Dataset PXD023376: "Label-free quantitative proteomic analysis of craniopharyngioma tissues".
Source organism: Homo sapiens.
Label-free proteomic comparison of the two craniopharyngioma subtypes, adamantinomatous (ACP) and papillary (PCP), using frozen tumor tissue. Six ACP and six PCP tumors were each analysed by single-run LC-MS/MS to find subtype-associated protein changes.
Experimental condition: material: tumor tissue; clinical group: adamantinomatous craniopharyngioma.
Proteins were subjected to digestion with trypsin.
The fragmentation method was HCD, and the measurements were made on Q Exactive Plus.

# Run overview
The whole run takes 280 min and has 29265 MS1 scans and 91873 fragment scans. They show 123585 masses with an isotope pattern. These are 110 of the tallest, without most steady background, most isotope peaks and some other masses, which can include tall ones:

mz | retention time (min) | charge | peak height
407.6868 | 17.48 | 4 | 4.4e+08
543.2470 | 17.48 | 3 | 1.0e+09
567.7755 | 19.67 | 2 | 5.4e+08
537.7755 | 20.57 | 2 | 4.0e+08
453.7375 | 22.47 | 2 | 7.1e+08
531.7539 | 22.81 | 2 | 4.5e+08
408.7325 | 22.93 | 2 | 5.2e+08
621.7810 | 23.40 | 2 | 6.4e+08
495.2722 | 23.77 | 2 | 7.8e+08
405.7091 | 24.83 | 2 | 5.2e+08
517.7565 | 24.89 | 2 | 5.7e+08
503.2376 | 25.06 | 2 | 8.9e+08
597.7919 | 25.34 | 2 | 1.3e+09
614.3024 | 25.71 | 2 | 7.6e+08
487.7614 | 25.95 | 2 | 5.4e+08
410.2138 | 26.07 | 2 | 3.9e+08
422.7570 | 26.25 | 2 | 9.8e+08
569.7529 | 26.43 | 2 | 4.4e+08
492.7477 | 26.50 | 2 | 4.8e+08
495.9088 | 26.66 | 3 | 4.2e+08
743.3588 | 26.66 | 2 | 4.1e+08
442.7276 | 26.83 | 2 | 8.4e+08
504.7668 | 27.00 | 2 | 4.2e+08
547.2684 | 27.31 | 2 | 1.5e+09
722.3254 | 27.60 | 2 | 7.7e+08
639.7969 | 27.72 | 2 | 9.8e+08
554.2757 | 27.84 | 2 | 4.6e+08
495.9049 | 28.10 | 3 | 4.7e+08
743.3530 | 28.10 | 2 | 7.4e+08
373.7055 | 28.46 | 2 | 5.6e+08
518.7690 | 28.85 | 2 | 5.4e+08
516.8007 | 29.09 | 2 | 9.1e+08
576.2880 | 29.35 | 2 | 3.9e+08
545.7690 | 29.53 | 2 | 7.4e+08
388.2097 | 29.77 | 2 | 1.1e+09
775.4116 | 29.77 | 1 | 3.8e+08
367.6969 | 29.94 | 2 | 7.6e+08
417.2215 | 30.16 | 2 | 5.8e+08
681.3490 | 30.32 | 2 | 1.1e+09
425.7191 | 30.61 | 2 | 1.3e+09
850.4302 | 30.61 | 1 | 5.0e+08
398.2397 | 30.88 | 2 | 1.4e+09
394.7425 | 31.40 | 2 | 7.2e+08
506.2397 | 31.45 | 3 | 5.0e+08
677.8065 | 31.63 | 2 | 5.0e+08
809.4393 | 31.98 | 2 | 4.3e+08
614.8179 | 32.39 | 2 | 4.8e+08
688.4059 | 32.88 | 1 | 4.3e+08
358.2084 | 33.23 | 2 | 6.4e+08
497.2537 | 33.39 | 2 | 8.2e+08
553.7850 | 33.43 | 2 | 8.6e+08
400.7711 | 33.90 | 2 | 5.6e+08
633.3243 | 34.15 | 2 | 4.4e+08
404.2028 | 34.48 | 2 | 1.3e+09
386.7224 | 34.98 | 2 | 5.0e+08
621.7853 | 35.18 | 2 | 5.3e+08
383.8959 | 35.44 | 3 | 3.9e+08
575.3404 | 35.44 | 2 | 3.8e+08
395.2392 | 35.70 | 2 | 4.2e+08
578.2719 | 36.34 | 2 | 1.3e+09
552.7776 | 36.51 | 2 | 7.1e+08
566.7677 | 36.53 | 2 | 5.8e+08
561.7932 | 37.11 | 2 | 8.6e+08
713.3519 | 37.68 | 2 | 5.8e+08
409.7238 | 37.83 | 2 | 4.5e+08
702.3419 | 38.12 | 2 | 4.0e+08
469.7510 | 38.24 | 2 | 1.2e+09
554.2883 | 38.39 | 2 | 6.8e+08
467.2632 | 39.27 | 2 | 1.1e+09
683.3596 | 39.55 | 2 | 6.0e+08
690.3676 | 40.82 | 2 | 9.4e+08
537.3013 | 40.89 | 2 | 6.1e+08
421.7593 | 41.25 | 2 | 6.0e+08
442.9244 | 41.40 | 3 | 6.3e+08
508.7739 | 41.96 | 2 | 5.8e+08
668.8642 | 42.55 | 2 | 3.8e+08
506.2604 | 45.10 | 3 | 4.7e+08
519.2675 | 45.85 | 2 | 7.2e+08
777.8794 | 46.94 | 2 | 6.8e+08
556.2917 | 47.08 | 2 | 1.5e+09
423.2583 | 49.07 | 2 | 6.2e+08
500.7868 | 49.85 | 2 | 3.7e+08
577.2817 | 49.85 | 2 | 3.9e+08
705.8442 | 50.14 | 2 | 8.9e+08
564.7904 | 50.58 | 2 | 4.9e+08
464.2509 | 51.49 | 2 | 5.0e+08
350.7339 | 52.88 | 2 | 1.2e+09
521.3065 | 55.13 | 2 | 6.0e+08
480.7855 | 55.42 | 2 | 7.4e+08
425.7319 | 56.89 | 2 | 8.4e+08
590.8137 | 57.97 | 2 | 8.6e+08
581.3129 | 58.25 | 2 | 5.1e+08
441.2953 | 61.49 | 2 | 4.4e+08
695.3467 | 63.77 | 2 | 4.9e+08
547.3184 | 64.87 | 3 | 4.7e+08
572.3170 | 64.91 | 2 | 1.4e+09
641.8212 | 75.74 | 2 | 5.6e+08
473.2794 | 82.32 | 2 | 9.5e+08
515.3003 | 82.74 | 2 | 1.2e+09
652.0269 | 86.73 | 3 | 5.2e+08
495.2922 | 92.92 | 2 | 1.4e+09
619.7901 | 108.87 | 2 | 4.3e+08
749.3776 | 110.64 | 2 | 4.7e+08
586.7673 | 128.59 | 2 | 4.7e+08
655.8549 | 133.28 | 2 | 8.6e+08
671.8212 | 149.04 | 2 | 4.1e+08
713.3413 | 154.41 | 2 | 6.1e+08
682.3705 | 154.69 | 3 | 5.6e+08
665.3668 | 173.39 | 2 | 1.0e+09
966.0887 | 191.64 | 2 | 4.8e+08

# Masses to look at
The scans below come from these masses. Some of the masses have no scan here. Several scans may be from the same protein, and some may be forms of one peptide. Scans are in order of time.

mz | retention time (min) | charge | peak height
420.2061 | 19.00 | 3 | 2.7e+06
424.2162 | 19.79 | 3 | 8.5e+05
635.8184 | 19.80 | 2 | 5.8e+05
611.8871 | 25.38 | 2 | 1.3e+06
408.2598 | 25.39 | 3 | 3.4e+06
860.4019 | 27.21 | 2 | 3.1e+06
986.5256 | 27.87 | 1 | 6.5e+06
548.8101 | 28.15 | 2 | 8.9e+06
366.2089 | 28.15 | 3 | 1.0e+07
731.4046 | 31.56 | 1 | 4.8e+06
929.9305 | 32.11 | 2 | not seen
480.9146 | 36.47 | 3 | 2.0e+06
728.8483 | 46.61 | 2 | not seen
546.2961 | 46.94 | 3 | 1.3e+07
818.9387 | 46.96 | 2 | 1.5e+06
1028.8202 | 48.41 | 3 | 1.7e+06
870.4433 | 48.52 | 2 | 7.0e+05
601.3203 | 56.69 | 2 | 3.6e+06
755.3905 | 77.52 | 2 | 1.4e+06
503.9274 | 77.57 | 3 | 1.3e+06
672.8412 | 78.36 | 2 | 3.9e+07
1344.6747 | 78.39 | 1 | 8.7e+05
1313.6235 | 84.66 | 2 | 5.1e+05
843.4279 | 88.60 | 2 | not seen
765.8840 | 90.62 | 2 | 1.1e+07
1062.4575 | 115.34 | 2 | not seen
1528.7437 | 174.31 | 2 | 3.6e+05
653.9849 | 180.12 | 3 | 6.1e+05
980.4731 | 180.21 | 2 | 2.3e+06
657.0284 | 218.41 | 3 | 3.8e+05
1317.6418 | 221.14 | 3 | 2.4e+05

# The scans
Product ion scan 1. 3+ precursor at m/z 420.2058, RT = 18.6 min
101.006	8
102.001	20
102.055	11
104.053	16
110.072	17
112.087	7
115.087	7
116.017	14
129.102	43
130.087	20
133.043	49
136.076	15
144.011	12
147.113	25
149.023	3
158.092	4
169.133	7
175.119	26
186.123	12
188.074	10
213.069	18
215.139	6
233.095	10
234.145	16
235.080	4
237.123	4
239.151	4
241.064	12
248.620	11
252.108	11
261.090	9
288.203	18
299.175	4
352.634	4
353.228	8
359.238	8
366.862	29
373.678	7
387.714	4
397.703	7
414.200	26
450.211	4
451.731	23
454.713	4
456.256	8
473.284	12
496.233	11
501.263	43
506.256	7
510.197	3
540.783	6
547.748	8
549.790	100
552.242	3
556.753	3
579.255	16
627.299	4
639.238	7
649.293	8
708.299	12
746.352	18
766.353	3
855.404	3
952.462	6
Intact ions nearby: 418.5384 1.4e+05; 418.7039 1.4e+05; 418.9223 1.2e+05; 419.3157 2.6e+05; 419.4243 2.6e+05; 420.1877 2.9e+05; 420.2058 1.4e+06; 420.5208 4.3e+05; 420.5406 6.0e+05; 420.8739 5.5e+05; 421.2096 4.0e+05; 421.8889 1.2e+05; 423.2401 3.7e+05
Plausible peptides:
  C(cam)PVRPPSC(cam)ASK - 99%
From: Plakophilin-1 (PKP1, Q13835)
Annotation: 549.790 y10++, 133.043 a1, 501.263 y9++, 129.102 y1-H2O, 366.862 y10+++, 414.200 precursor-H2O+++, 147.113 y1, 451.731 y8++, 130.087 y1-NH3, 746.352 y7, 234.145 y2, 496.233 b4-NH3, 248.620 b4-NH3++, 353.228 int PVR, 547.748 b10-H2O++, 649.293 y6, 112.087 imm(R-NH3), 397.703 b7++, 373.678 y7++, 540.783 y10-H2O++, 556.753 b10++, 552.242 y5

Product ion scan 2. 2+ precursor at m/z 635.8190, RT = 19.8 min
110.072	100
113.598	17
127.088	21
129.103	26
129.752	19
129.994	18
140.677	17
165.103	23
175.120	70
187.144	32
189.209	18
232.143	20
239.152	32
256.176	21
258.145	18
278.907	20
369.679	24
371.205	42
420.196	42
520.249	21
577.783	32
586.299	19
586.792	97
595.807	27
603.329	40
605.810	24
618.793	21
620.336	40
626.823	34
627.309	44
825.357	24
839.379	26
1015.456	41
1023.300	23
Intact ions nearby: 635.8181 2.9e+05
Plausible peptides:
  VRDEMAHVTGR - 95%
From: Protein argonaute-3 (AGO3, Q9H9G7)
Annotation: 110.072 imm(H), 175.120 y1, 627.309 precursor-NH3++, 371.205 b3, 420.196 b7++, 1015.456 y9, 626.823 precursor-H2O++, 577.783 y10-NH3++, 239.152 b2-NH3, 839.379 b7, 256.176 b2, 520.249 b9++, 232.143 y2, 258.145 int VTG

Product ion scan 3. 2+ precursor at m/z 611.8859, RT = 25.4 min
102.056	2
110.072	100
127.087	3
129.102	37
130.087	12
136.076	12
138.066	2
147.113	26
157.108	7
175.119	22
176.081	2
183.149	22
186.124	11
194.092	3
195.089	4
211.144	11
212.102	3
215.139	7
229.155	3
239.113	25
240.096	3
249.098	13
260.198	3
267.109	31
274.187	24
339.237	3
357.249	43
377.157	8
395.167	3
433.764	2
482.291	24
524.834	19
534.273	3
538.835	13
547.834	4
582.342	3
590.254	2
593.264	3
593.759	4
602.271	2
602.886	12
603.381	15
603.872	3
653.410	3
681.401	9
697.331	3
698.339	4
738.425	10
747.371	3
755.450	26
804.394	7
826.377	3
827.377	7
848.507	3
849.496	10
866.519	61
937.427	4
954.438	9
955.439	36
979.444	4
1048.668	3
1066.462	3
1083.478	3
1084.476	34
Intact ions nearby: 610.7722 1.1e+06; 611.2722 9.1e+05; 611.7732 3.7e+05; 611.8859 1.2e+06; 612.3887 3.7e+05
Plausible peptides:
  RPGIGTVGKPIK - 99%
From: Protein argonaute-1 (AGO1, Q9UL18)
Annotation: 866.519 b9, 357.249 y3, 129.102 y1-H2O, 147.113 y1, 482.291 b10++, 524.834 y11-H2O++, 538.835 b11++, 602.886 precursor-H2O++, 130.087 y1-NH3, 849.496 b9-NH3, 738.425 b8, 681.401 b7, 848.507 b9-H2O, 582.342 b6, 339.237 y3-H2O, 653.410 a7, 260.198 y2, 433.764 b9++
Looks chimeric with: HEQEYMEVR, charge 2, m/z 610.77; its peaks: 175.119 y1, 267.109 b2, 274.187 y2, 395.167 b3, 534.273 y4, 697.331 y5, 826.377 y6, 954.438 y7, 1083.478 y8

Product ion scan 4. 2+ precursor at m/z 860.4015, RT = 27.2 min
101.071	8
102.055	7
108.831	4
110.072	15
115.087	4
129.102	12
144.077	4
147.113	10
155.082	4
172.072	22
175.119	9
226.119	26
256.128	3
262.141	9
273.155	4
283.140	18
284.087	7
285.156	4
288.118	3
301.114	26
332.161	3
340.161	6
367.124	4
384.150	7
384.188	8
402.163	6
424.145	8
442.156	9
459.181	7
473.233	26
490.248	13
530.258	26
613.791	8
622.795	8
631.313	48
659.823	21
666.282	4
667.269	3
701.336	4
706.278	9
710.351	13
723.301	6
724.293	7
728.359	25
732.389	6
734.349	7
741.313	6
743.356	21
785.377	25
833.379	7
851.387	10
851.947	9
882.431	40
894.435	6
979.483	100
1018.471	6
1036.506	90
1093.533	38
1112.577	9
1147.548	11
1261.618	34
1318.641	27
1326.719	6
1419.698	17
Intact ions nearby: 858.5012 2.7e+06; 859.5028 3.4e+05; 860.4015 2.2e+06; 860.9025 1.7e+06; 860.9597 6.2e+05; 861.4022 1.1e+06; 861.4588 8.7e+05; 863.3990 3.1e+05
Plausible peptides:
  NGETGPQGPPGPTGPGGDK - 99%
From: Collagen alpha-1(III) chain (COL3A1, P02461)
Annotation: 979.483 y11, 1036.506 y12, 631.313 y7, 882.431 y10, 1261.618 y14, 1318.641 y15, 473.233 y5, 301.114 b3, 226.119 int PQ, 530.258 y6, 785.377 y9, 728.359 y8, 172.072 b2, 659.823 y15++, 283.140 int GPQ, 1419.698 y16, 490.248 y11++, 710.351 y16++, 129.102 y1-H2O, 1147.548 y13-NH3, 851.387 precursor-H2O++, 147.113 y1, 442.156 b5-NH3, 262.141 y2, 622.795 y14-NH3++, 384.188 y9-H2O++, 101.071 imm(Q), 724.293 b8-NH3, 459.181 b5, 384.150 b4-H2O, 102.055 imm(E), 284.087 b3-NH3, 741.313 b8, 723.301 b8-H2O, 340.161 int GPQG, 402.163 b4, 666.282 b7-H2O, 155.082 int GP, 144.077 a2, 701.336 y16-H2O++, 667.269 b7-NH3, 256.128 int TGP, 288.118 int GET

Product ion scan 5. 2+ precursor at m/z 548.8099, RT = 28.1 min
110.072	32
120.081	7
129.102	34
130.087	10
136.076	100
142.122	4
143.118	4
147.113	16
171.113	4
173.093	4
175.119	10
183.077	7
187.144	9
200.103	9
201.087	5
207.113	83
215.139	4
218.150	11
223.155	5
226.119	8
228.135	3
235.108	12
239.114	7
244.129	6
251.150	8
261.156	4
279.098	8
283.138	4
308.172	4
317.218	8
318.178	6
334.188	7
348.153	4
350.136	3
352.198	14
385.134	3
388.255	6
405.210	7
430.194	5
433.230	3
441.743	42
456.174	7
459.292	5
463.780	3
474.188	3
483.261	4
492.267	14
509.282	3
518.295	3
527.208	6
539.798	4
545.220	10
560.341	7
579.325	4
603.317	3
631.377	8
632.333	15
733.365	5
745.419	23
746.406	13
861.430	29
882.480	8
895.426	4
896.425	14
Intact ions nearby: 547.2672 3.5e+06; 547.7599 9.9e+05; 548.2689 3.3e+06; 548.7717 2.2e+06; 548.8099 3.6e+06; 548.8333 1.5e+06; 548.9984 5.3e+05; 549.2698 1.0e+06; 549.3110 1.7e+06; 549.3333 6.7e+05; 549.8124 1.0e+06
Plausible peptides:
  HLSQLTVGNK - 90%
From: Acrosomal protein KIAA1210 (KIAA1210, Q9ULL0)
Annotation: 129.102 y1-H2O, 110.072 imm(H), 147.113 y1, 130.087 y1-NH3, 631.377 y6, 251.150 b2, 244.129 y2-NH3, 318.178 y3, 223.155 a2, 261.156 y2, 579.325 b5, 518.295 y5

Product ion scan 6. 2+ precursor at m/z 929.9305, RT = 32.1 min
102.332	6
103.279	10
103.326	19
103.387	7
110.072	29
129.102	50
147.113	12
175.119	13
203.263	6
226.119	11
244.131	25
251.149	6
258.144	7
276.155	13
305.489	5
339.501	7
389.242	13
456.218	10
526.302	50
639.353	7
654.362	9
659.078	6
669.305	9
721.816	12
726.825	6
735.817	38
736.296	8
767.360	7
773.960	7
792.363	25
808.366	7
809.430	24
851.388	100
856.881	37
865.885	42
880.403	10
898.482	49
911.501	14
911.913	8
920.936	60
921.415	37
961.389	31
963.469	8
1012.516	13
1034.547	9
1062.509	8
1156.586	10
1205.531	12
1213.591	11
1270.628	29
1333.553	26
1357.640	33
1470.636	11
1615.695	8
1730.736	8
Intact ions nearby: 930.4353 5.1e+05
Plausible peptides:
  KDEESGGGSNPFQHLEK - 99%
From: Coatomer subunit gamma-1 (COPG1, Q9Y678)
Annotation: 920.936 precursor-H2O++, 129.102 y1-H2O, 526.302 y4, 898.482 y7, 865.885 y16++, 735.817 b14++, 921.415 precursor-NH3++, 856.881 b16++, 1357.640 y13, 961.389 b10, 1270.628 y12, 110.072 imm(H), 1333.553 b13, 792.363 b15++, 244.131 b2, 276.155 y2, 389.242 y3, 1012.516 y8, 147.113 y1, 226.119 b2-H2O, 1213.591 y11, 1470.636 b14, 1156.586 y10, 654.362 y5, 1730.736 y16, 808.366 y15++, 258.144 y2-H2O, 251.149 int HL

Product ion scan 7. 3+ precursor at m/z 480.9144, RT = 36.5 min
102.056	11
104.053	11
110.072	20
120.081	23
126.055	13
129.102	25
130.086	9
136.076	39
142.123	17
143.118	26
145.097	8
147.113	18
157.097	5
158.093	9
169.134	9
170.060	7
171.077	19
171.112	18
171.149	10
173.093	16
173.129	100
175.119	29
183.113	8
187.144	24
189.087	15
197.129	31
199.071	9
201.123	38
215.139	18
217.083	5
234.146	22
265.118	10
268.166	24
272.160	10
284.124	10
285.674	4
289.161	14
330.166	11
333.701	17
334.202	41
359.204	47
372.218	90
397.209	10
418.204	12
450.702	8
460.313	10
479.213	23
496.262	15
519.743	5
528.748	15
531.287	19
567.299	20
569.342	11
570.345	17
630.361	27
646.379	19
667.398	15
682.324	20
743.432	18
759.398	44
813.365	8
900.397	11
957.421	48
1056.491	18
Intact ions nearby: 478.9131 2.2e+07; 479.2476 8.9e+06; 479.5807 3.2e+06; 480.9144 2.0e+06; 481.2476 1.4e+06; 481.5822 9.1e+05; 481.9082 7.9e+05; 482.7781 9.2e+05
Plausible peptides:
  ITAVVGSMDAHPSR - 99%
From: Protein argonaute-1 (AGO1, Q9UL18)
Annotation: 957.421 y9, 359.204 y3, 197.129 b2-H2O, 175.119 y1, 268.166 b3-H2O, 187.144 a2, 479.213 y9++, 567.299 y5, 682.324 y6, 110.072 imm(H), 1056.491 y10, 215.139 b2, 528.748 y10++, 496.262 y4, 900.397 y8, 104.053 imm(M), 272.160 int TAV, 158.093 y1-NH3, 450.702 y8++, 813.365 y7, 519.743 y10-H2O++

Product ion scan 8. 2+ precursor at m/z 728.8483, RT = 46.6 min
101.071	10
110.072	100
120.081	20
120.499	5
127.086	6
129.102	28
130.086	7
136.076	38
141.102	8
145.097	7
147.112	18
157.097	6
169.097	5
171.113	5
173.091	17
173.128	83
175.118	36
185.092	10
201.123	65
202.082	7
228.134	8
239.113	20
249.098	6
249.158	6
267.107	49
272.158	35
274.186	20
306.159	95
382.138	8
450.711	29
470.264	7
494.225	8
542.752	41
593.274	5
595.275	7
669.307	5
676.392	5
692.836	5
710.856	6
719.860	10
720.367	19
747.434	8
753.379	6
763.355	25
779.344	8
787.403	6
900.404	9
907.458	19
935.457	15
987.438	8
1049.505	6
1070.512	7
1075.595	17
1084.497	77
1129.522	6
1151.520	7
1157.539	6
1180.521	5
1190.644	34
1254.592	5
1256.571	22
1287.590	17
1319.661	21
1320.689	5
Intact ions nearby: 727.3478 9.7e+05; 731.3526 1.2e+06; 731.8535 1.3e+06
Plausible peptides:
  TVATPSHGVWDMR - 90%
From: Protein argonaute-3 (AGO3, Q9H9G7)
Annotation: 110.072 imm(H), 306.159 y2, 173.128 a2, 1084.497 y9, 201.123 b2, 542.752 y9++, 175.118 y1, 272.158 b3, 450.711 y7++, 129.102 int GV-CO, 763.355 y6, 1256.571 y11, 173.091 int AT, 185.092 int PS, 900.404 y7, 494.225 y8++, 987.438 y8, 470.264 b5, 145.097 int AT-CO, 157.097 int GV, 593.274 y10++, 171.113 int VA

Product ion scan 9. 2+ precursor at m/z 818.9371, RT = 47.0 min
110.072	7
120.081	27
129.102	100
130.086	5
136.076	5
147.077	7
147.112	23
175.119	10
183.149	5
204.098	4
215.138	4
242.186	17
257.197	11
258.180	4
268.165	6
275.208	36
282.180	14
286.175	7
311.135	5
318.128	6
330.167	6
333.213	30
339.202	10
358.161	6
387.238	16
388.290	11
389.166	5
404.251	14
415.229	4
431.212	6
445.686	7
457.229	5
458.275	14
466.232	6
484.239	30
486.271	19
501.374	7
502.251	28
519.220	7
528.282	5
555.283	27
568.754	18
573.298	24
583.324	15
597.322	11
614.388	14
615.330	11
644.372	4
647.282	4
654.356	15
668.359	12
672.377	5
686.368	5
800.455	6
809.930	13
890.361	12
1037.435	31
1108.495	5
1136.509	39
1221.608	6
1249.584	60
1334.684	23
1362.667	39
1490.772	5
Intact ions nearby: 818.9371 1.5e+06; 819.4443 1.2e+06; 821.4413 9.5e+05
Plausible peptides:
  RTEMENEFVLIKK - 99%
From: Keratin, type II cytoskeletal 8 (KRT8, P05787) (or a close relative)
Annotation: 129.102 y1-H2O, 1249.584 b10, 1136.509 b9, 1362.667 b11, 275.208 y2, 1037.435 b8, 120.081 imm(F), 147.112 y1, 568.754 b9++, 809.930 precursor-H2O++, 890.361 b7, 388.290 y3, 257.197 y2-H2O, 519.220 b8++, 501.374 y4, 445.686 b7++, 1490.772 b12, 130.086 y1-NH3, 647.282 b5, 258.180 y2-NH3

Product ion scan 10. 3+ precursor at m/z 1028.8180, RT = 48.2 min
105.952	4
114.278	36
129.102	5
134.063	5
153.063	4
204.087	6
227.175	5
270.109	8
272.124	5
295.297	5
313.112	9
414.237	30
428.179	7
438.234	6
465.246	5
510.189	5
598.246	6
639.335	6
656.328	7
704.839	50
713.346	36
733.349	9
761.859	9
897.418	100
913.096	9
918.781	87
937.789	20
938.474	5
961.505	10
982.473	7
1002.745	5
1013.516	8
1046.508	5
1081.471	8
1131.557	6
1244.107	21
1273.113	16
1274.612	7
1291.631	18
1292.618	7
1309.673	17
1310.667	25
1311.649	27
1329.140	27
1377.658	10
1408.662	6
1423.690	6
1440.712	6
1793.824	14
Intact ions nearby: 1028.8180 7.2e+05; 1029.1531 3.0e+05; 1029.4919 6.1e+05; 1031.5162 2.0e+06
Plausible peptides:
  GDTGPP(ox)GPQGLQGLP(ox)GTGGPP(ox)GENGKP(ox)GEP(ox)GPK - 35%
  something unlisted - 65%
From: Collagen alpha-1(III) chain (COL3A1, P02461), if the peptide is right
Annotation: 897.418 y19++, 704.839 y14++, 713.346 y7, 414.237 y4, 1329.140 y28++, 1244.107 y26++, 937.789 y30+++, 1291.631 b14, 1793.824 y19, 1377.658 y29++, 313.112 b4-H2O, 761.859 y16++, 733.349 y15++, 1274.612 b14-NH3, 428.179 b5, 982.473 y21++, 1131.557 y24++, 1408.662 y14, 598.246 b7, 129.102 y1-H2O, 1046.508 y22++, 272.124 int P(ox)GT

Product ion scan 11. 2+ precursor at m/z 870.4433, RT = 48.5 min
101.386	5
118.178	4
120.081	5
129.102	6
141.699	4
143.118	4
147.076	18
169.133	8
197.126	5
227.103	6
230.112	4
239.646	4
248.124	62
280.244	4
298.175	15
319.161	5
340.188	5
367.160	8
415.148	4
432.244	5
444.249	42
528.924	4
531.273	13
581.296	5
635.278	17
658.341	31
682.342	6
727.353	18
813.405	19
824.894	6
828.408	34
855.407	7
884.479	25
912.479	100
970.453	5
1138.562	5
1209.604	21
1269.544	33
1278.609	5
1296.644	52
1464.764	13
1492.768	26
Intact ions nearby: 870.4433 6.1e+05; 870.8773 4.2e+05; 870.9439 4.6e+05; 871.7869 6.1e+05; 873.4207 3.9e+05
Plausible peptides:
  VVEREEAVPEASPVTQ - 90%
From: Band 4.1-like protein 2 (EPB41L2, O43491)
Annotation: 912.479 b8, 248.124 y2, 1296.644 b12, 444.249 y4, 828.408 y8, 1492.768 b14, 884.479 a8, 1209.604 b11, 813.405 b7, 147.076 y1, 298.175 int PVT, 531.273 y5, 1464.764 a14, 169.133 int VP-CO, 227.103 int PE, 1278.609 b12-H2O, 581.296 int PEASPV, 197.126 int VP, 1138.562 b10, 230.112 y2-H2O

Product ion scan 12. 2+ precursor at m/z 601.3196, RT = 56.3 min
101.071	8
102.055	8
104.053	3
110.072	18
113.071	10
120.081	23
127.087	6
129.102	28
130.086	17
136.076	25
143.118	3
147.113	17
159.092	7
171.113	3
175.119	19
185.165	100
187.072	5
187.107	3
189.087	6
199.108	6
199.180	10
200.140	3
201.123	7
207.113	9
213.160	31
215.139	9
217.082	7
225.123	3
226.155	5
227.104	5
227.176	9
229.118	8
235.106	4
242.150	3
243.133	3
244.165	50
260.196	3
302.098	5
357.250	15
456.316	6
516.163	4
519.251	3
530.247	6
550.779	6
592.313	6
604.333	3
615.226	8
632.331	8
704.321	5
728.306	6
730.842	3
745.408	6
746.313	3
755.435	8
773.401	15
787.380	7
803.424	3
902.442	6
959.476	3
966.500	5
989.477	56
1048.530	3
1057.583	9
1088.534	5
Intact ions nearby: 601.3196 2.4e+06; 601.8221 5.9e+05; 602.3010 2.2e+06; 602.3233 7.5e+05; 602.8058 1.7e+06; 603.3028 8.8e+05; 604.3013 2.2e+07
Plausible peptides:
  LVSESS(fo)DVLPK - 45%
  LVSES(fo)SDVLPK - 45%
From: Keratin, type II cytoskeletal 8 (KRT8, P05787) (or a close relative)
Annotation, assuming the first: 185.165 a2, 989.477 y9, 244.165 y2, 213.160 b2, 129.102 y1-H2O, 147.113 y1, 130.086 y1-NH3, 773.401 y7, 357.250 y3, 102.055 imm(E), 217.082 int SE, 592.313 precursor-H2O++, 189.087 int SE-CO, 902.442 y8, 728.306 b7-H2O, 456.316 y4, 226.155 y2-H2O, 1088.534 y10, 746.313 b7, 187.107 int VS

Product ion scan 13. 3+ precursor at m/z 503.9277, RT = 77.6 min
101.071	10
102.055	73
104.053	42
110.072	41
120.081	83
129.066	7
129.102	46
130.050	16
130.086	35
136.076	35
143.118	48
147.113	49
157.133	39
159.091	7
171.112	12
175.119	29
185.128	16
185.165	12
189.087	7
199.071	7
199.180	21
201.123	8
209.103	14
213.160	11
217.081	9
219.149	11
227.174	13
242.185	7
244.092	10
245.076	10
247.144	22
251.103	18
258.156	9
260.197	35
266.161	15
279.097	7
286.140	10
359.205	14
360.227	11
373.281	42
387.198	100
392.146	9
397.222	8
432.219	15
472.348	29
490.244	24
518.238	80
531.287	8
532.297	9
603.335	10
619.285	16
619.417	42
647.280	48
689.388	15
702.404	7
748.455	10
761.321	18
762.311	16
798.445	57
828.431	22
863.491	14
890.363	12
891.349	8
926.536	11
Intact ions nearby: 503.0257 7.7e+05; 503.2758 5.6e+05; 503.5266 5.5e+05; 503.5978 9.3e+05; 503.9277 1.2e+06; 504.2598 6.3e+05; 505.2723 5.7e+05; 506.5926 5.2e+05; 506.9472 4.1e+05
Plausible peptides:
  RTEMEN(deam)EFVLIK - 85%
  RTEMENEFVLIK at M+1 - 10%
From: Keratin, type II cytoskeletal 8 (KRT8, P05787) (or a close relative)
Annotation, assuming the first: 387.198 b3, 120.081 imm(F), 518.238 b4, 102.055 imm(E), 147.113 y1, 647.280 b5, 129.102 y1-H2O, 373.281 y3, 104.053 imm(M), 619.417 y5, 130.086 y1-NH3, 260.197 y2, 472.348 y4, 490.244 a4, 247.144 int FV, 199.180 int LI-CO, 762.311 b6, 619.285 a5, 863.491 y7, 359.205 a3, 227.174 int LI, 185.165 int VL-CO, 219.149 int FV-CO, 213.160 int VL, 360.227 int FVL, 748.455 y6, 245.076 int EN(deam), 217.081 int EN(deam)-CO, 258.156 b2, 392.146 int N(deam)EF, 891.349 b7, 242.185 y2-H2O

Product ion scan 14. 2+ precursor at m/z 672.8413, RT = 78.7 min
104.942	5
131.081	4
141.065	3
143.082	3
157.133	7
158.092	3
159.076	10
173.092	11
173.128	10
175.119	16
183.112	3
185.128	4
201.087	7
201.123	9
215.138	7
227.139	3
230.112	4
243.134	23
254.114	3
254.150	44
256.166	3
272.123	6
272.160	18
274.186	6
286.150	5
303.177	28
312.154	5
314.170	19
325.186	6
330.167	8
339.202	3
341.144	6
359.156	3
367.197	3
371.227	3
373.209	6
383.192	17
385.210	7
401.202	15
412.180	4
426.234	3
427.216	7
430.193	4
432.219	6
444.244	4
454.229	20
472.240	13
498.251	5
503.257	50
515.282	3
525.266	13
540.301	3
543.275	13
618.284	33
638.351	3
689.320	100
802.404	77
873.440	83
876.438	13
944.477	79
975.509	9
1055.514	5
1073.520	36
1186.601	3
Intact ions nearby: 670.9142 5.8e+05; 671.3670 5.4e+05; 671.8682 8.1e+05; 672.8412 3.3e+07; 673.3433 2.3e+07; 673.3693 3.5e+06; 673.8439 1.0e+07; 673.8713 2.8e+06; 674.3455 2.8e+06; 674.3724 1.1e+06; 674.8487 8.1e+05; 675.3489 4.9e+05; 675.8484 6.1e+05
Plausible peptides:
  ASLEAAIADAEQR - 99%
From: Keratin, type II cytoskeletal 8 (KRT8, P05787) (or a close relative)
Annotation: 689.320 y6, 873.440 y8, 944.477 y9, 802.404 y7, 503.257 y4, 254.150 b3-H2O, 1073.520 y10, 618.284 y5, 303.177 y2, 243.134 int LE, 454.229 b5-H2O, 314.170 int LEA, 272.160 b3, 383.192 b4-H2O, 175.119 y1, 401.202 b4, 472.240 b5, 543.275 b6, 525.266 b6-H2O, 173.092 int EA-CO, 173.128 int SL-CO, 159.076 b2, 201.123 int SL, 330.167 int SLE, 215.138 int LE-CO, 201.087 int EA, 385.210 int LEAA, 157.133 int AI-CO, 272.123 int EAA, 432.219 y3, 373.209 a4, 286.150 y2-NH3, 312.154 int SLE-H2O, 1055.514 y10-H2O, 185.128 int AI, 444.244 a5, 131.081 a2, 143.082 int AA, 141.065 b2-H2O, 638.351 b7-H2O, 515.282 a6, 183.112 int SL-H2O, 256.166 int AAI, 254.114 int EAA-H2O, 1186.601 y11, 158.092 y1-NH3

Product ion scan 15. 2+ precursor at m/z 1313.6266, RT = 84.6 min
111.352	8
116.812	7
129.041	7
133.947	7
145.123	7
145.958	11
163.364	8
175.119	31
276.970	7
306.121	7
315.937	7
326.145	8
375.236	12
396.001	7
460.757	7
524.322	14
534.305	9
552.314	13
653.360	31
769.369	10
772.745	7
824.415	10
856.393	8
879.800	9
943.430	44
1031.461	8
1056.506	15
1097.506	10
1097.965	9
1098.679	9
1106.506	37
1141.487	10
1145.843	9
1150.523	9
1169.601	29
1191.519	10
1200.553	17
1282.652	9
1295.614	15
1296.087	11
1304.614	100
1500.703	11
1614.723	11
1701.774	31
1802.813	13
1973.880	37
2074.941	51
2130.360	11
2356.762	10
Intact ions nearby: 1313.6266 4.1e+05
Plausible peptides:
  LLTSHTGNTSNSEDILSSAC(cam)YTVR - 99%
From: Plakophilin-1 (PKP1, Q13835)
Annotation: 1304.614 precursor-H2O++, 2074.941 y19, 943.430 y8, 1106.506 y20++, 1973.880 y18, 175.119 y1, 653.360 b6, 1701.774 y15, 1169.601 y10, 1200.553 y22++, 1056.506 y9, 524.322 a5, 1802.813 y16, 552.314 b5, 375.236 y3, 1614.723 y14, 1500.703 y13, 824.415 b8, 1141.487 y21-NH3++, 1191.519 y22-H2O++, 1097.506 y20-H2O++, 769.369 y6, 534.305 b5-H2O, 326.145 int TSH, 856.393 y7

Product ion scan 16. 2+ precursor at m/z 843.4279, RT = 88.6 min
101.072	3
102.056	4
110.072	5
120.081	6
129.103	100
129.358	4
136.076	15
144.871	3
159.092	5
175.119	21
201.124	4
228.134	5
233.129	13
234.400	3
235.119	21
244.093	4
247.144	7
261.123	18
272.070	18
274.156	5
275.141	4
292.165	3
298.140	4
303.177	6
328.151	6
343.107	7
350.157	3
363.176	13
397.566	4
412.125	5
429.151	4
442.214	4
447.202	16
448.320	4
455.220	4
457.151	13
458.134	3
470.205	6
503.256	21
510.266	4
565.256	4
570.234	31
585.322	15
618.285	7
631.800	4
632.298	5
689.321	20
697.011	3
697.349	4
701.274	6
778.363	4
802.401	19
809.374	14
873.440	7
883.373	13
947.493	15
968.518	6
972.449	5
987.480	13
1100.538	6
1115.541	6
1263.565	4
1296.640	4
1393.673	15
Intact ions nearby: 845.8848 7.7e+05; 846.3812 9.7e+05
Compared with scan 14, the neutral mass is about 341.17 Da heavier. Shared peaks include that scan's y1, y2, y4, y5, y6, y7 and y8.
Plausible peptides:
  GQRASLEAAIADAEQR - 90%
From: Keratin, type II cytoskeletal 8 (KRT8, P05787) (or a close relative)
Annotation: 175.119 y1, 503.256 y4, 689.321 y6, 802.401 y7, 873.440 y8, 618.285 y5, 303.177 y2, 102.056 imm(E), 101.072 imm(Q)

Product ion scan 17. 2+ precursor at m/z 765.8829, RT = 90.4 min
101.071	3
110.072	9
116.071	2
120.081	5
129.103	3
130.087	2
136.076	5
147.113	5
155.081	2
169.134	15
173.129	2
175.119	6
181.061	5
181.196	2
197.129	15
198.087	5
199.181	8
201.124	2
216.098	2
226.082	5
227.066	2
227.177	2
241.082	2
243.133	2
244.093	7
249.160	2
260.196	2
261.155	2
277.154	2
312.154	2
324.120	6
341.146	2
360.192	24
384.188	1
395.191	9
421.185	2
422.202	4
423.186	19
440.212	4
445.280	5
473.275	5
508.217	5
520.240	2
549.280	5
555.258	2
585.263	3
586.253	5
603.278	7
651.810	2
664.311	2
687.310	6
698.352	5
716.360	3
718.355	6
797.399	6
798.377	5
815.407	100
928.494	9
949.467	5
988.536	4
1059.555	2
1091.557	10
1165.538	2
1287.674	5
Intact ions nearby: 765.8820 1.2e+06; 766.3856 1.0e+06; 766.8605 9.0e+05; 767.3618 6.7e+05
Plausible peptides:
  QDPVYIPPISC(cam)NK - 99%
From: Plakophilin-1 (PKP1, Q13835)
Annotation: 815.407 y7, 360.192 int PVY, 423.186 b4-NH3, 197.129 int PV, 169.134 int PV-CO, 1091.557 y9, 928.494 y8, 603.278 b5, 244.093 b2, 718.355 y6, 324.120 b3-NH3, 797.399 y7-H2O, 473.275 int PVYI, 798.377 y7-NH3, 147.113 y1, 586.253 b5-NH3, 226.082 b2-H2O, 508.217 y4, 698.352 b6-H2O, 136.076 imm(Y), 1287.674 y11, 440.212 b4, 422.202 b4-H2O, 129.103 y1-H2O, 101.071 a1, 585.263 b5-H2O, 716.360 b6, 249.160 int YI-CO, 227.066 b2-NH3, 216.098 a2, 130.087 y1-NH3, 341.146 b3, 421.185 y3, 312.154 int DPV, 277.154 int YI, 261.155 y2, 201.124 int IS, 173.129 int IS-CO, 555.258 int PPISC(cam)

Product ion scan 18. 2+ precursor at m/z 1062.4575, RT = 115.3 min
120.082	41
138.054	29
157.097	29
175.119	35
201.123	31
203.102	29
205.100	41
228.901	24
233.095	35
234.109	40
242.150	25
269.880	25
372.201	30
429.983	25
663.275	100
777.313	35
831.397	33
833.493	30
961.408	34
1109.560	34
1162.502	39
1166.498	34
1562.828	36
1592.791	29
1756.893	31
Plausible peptides: no confident match

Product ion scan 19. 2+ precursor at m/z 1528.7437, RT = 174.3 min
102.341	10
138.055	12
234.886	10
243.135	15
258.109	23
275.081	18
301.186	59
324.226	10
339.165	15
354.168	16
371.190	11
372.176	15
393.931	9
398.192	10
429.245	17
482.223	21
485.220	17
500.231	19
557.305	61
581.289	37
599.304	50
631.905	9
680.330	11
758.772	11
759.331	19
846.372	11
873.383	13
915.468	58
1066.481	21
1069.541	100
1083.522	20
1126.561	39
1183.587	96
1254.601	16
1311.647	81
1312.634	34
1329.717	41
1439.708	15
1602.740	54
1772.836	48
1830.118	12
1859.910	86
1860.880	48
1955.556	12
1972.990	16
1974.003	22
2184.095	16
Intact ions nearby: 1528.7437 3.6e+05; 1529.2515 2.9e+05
Plausible peptides:
  ELEQVC(cam)NPIISGLYQGAGGPGPGGFGAQGPK at M+1 - 70%
  ELEQVC(cam)N(deam)PIISGLYQGAGGPGPGGFGAQGPK - 5%
  something unlisted - 25%
From: Heat shock 70 kDa protein 1A (HSPA1A, P0DMV8), if the peptide is right
Annotation, assuming the first: 1069.541 y12, 1183.587 y14, 1859.910 y21, 1311.647 y16, 557.305 y6, 301.186 y3, 915.468 y10, 1602.740 y18, 599.304 b5, 1126.561 y13, 581.289 b5-H2O, 258.109 int EQ, 1974.003 y22 13C, 482.223 b4-H2O, 1066.481 b9-NH3, 1083.522 b9, 759.331 b6, 500.231 b4, 275.081 int C(cam)N, 429.245 y4, 485.220 int C(cam)NPI, 354.168 b3-H2O, 1254.601 y15, 1972.990 y22, 372.176 b3, 1439.708 y17, 243.135 b2, 873.383 b7, 371.190 int LEQ, 324.226 int PII

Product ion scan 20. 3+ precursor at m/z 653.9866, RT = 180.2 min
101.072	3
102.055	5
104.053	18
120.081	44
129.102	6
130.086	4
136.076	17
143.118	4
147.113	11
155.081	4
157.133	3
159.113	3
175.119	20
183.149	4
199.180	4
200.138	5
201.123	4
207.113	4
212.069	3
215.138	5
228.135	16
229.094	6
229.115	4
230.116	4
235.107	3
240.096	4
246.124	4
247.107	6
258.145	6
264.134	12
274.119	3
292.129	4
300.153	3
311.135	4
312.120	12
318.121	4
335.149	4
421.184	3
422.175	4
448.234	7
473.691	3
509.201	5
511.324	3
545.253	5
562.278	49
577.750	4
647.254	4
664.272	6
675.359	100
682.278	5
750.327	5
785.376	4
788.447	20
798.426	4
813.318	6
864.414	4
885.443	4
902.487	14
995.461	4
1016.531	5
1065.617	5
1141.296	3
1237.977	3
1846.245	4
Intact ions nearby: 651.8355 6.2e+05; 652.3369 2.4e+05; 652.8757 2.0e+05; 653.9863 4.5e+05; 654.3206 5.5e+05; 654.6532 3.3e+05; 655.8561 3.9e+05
Plausible peptides:
  QYFSSSMLNNIINLC(cam)R - 99%
From: Plakophilin-1 (PKP1, Q13835)
Annotation: 675.359 y5, 562.278 y4, 120.081 imm(F), 788.447 y6, 175.119 y1, 104.053 imm(M), 136.076 imm(Y), 228.135 int LN, 902.487 y7, 264.134 a2, 448.234 y3, 813.318 b7-H2O, 229.094 int NN, 200.138 int LN-CO, 1016.531 y8, 545.253 y4-NH3, 509.201 b4-NH3, 682.278 b6-H2O, 335.149 y2, 318.121 y2-NH3, 207.113 int FS-CO, 422.175 b3-NH3, 292.129 b2, 421.184 b3-H2O, 101.072 a1, 274.119 b2-H2O, 235.107 int FS

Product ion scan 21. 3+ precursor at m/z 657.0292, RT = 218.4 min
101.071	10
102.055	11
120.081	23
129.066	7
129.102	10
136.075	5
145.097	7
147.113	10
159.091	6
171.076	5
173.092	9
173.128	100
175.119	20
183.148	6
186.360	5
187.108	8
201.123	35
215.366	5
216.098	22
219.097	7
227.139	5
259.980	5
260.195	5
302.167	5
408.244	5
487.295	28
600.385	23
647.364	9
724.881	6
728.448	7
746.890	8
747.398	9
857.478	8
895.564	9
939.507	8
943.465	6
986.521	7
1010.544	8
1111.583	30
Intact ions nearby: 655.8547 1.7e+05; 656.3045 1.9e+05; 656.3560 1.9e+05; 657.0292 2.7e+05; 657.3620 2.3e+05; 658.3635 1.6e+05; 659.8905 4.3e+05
Plausible peptides: unassigned

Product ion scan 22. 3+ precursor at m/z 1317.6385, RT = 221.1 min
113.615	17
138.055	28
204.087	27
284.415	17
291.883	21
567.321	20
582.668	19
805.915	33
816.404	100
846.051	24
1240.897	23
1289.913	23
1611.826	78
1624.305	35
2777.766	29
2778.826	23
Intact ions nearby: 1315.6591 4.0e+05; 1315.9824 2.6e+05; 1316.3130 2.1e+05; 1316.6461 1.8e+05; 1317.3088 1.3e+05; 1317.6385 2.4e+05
Plausible peptides: no peptide assigned

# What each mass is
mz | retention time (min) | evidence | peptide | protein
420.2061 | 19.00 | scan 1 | C(cam)PVRPPSC(cam)ASK | PKP1
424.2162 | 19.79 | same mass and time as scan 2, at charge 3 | VRDEMAHVTGR | AGO3
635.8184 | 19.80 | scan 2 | VRDEMAHVTGR | AGO3
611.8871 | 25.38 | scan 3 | RPGIGTVGKPIK | AGO1
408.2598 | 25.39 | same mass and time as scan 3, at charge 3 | RPGIGTVGKPIK | AGO1
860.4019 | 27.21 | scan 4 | NGETGPQGPPGPTGPGGDK | COL3A1
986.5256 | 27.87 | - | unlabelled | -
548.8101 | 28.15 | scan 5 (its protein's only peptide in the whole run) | HLSQLTVGNK | KIAA1210 (rests on one peptide)
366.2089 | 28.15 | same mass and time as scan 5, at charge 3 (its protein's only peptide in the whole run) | HLSQLTVGNK | KIAA1210 (rests on one peptide)
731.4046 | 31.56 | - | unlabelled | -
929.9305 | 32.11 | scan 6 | KDEESGGGSNPFQHLEK | COPG1
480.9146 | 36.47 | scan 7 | ITAVVGSMDAHPSR | AGO1
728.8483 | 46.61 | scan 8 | TVATPSHGVWDMR | AGO3
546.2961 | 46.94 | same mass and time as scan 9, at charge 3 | RTEMENEFVLIKK | KRT8 (or a close relative)
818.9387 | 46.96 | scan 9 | RTEMENEFVLIKK | KRT8 (or a close relative)
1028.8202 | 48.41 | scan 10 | GDTGPP(ox)GPQGLQGLP(ox)GTGGPP(ox)GENGKP(ox)GEP(ox)GPK (only a guess) | COL3A1, if the peptide is right
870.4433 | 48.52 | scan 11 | VVEREEAVPEASPVTQ | EPB41L2
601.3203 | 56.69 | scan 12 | LVSESS(fo)DVLPK (site uncertain) | KRT8 (or a close relative)
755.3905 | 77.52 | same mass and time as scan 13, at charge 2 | RTEMEN(deam)EFVLIK | KRT8 (or a close relative)
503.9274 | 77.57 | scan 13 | RTEMEN(deam)EFVLIK | KRT8 (or a close relative)
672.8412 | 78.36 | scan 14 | ASLEAAIADAEQR | KRT8 (or a close relative)
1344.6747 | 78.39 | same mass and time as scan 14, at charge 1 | ASLEAAIADAEQR | KRT8 (or a close relative)
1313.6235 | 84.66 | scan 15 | LLTSHTGNTSNSEDILSSAC(cam)YTVR | PKP1
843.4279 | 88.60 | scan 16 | GQRASLEAAIADAEQR | KRT8 (or a close relative)
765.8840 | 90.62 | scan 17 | QDPVYIPPISC(cam)NK | PKP1
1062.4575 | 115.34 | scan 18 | unlabelled | -
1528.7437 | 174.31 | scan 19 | ELEQVC(cam)NPIISGLYQGAGGPGPGGFGAQGPK at M+1 (uncertain) | HSPA1A, if the peptide is right
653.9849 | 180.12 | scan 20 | QYFSSSMLNNIINLC(cam)R | PKP1
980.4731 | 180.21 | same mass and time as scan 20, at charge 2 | QYFSSSMLNNIINLC(cam)R | PKP1
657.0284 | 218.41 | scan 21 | unlabelled | -
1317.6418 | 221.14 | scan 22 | unlabelled | -

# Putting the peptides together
- Scans 1, 15, 17 and 20: 4 peptides of Plakophilin-1 (PKP1, Q13835). These scans cover residues 199-222, 643-666 and 678-693 of its 747 residues.
- Scans 2 and 8: 2 peptides of Protein argonaute-3 (AGO3, Q9H9G7). These scans cover residues 402-412 and 427-439 of its 860 residues.
- Scans 3 and 7: 2 peptides of Protein argonaute-1 (AGO1, Q9UL18). These scans cover residues 26-37 and 609-622 of its 857 residues.
- Scans 9, 12, 13, 14 and 16: 5 peptides of Keratin, type II cytoskeletal 8 (KRT8, P05787). These scans cover residues 186-198, 326-341 and 473-483 of its 483 residues.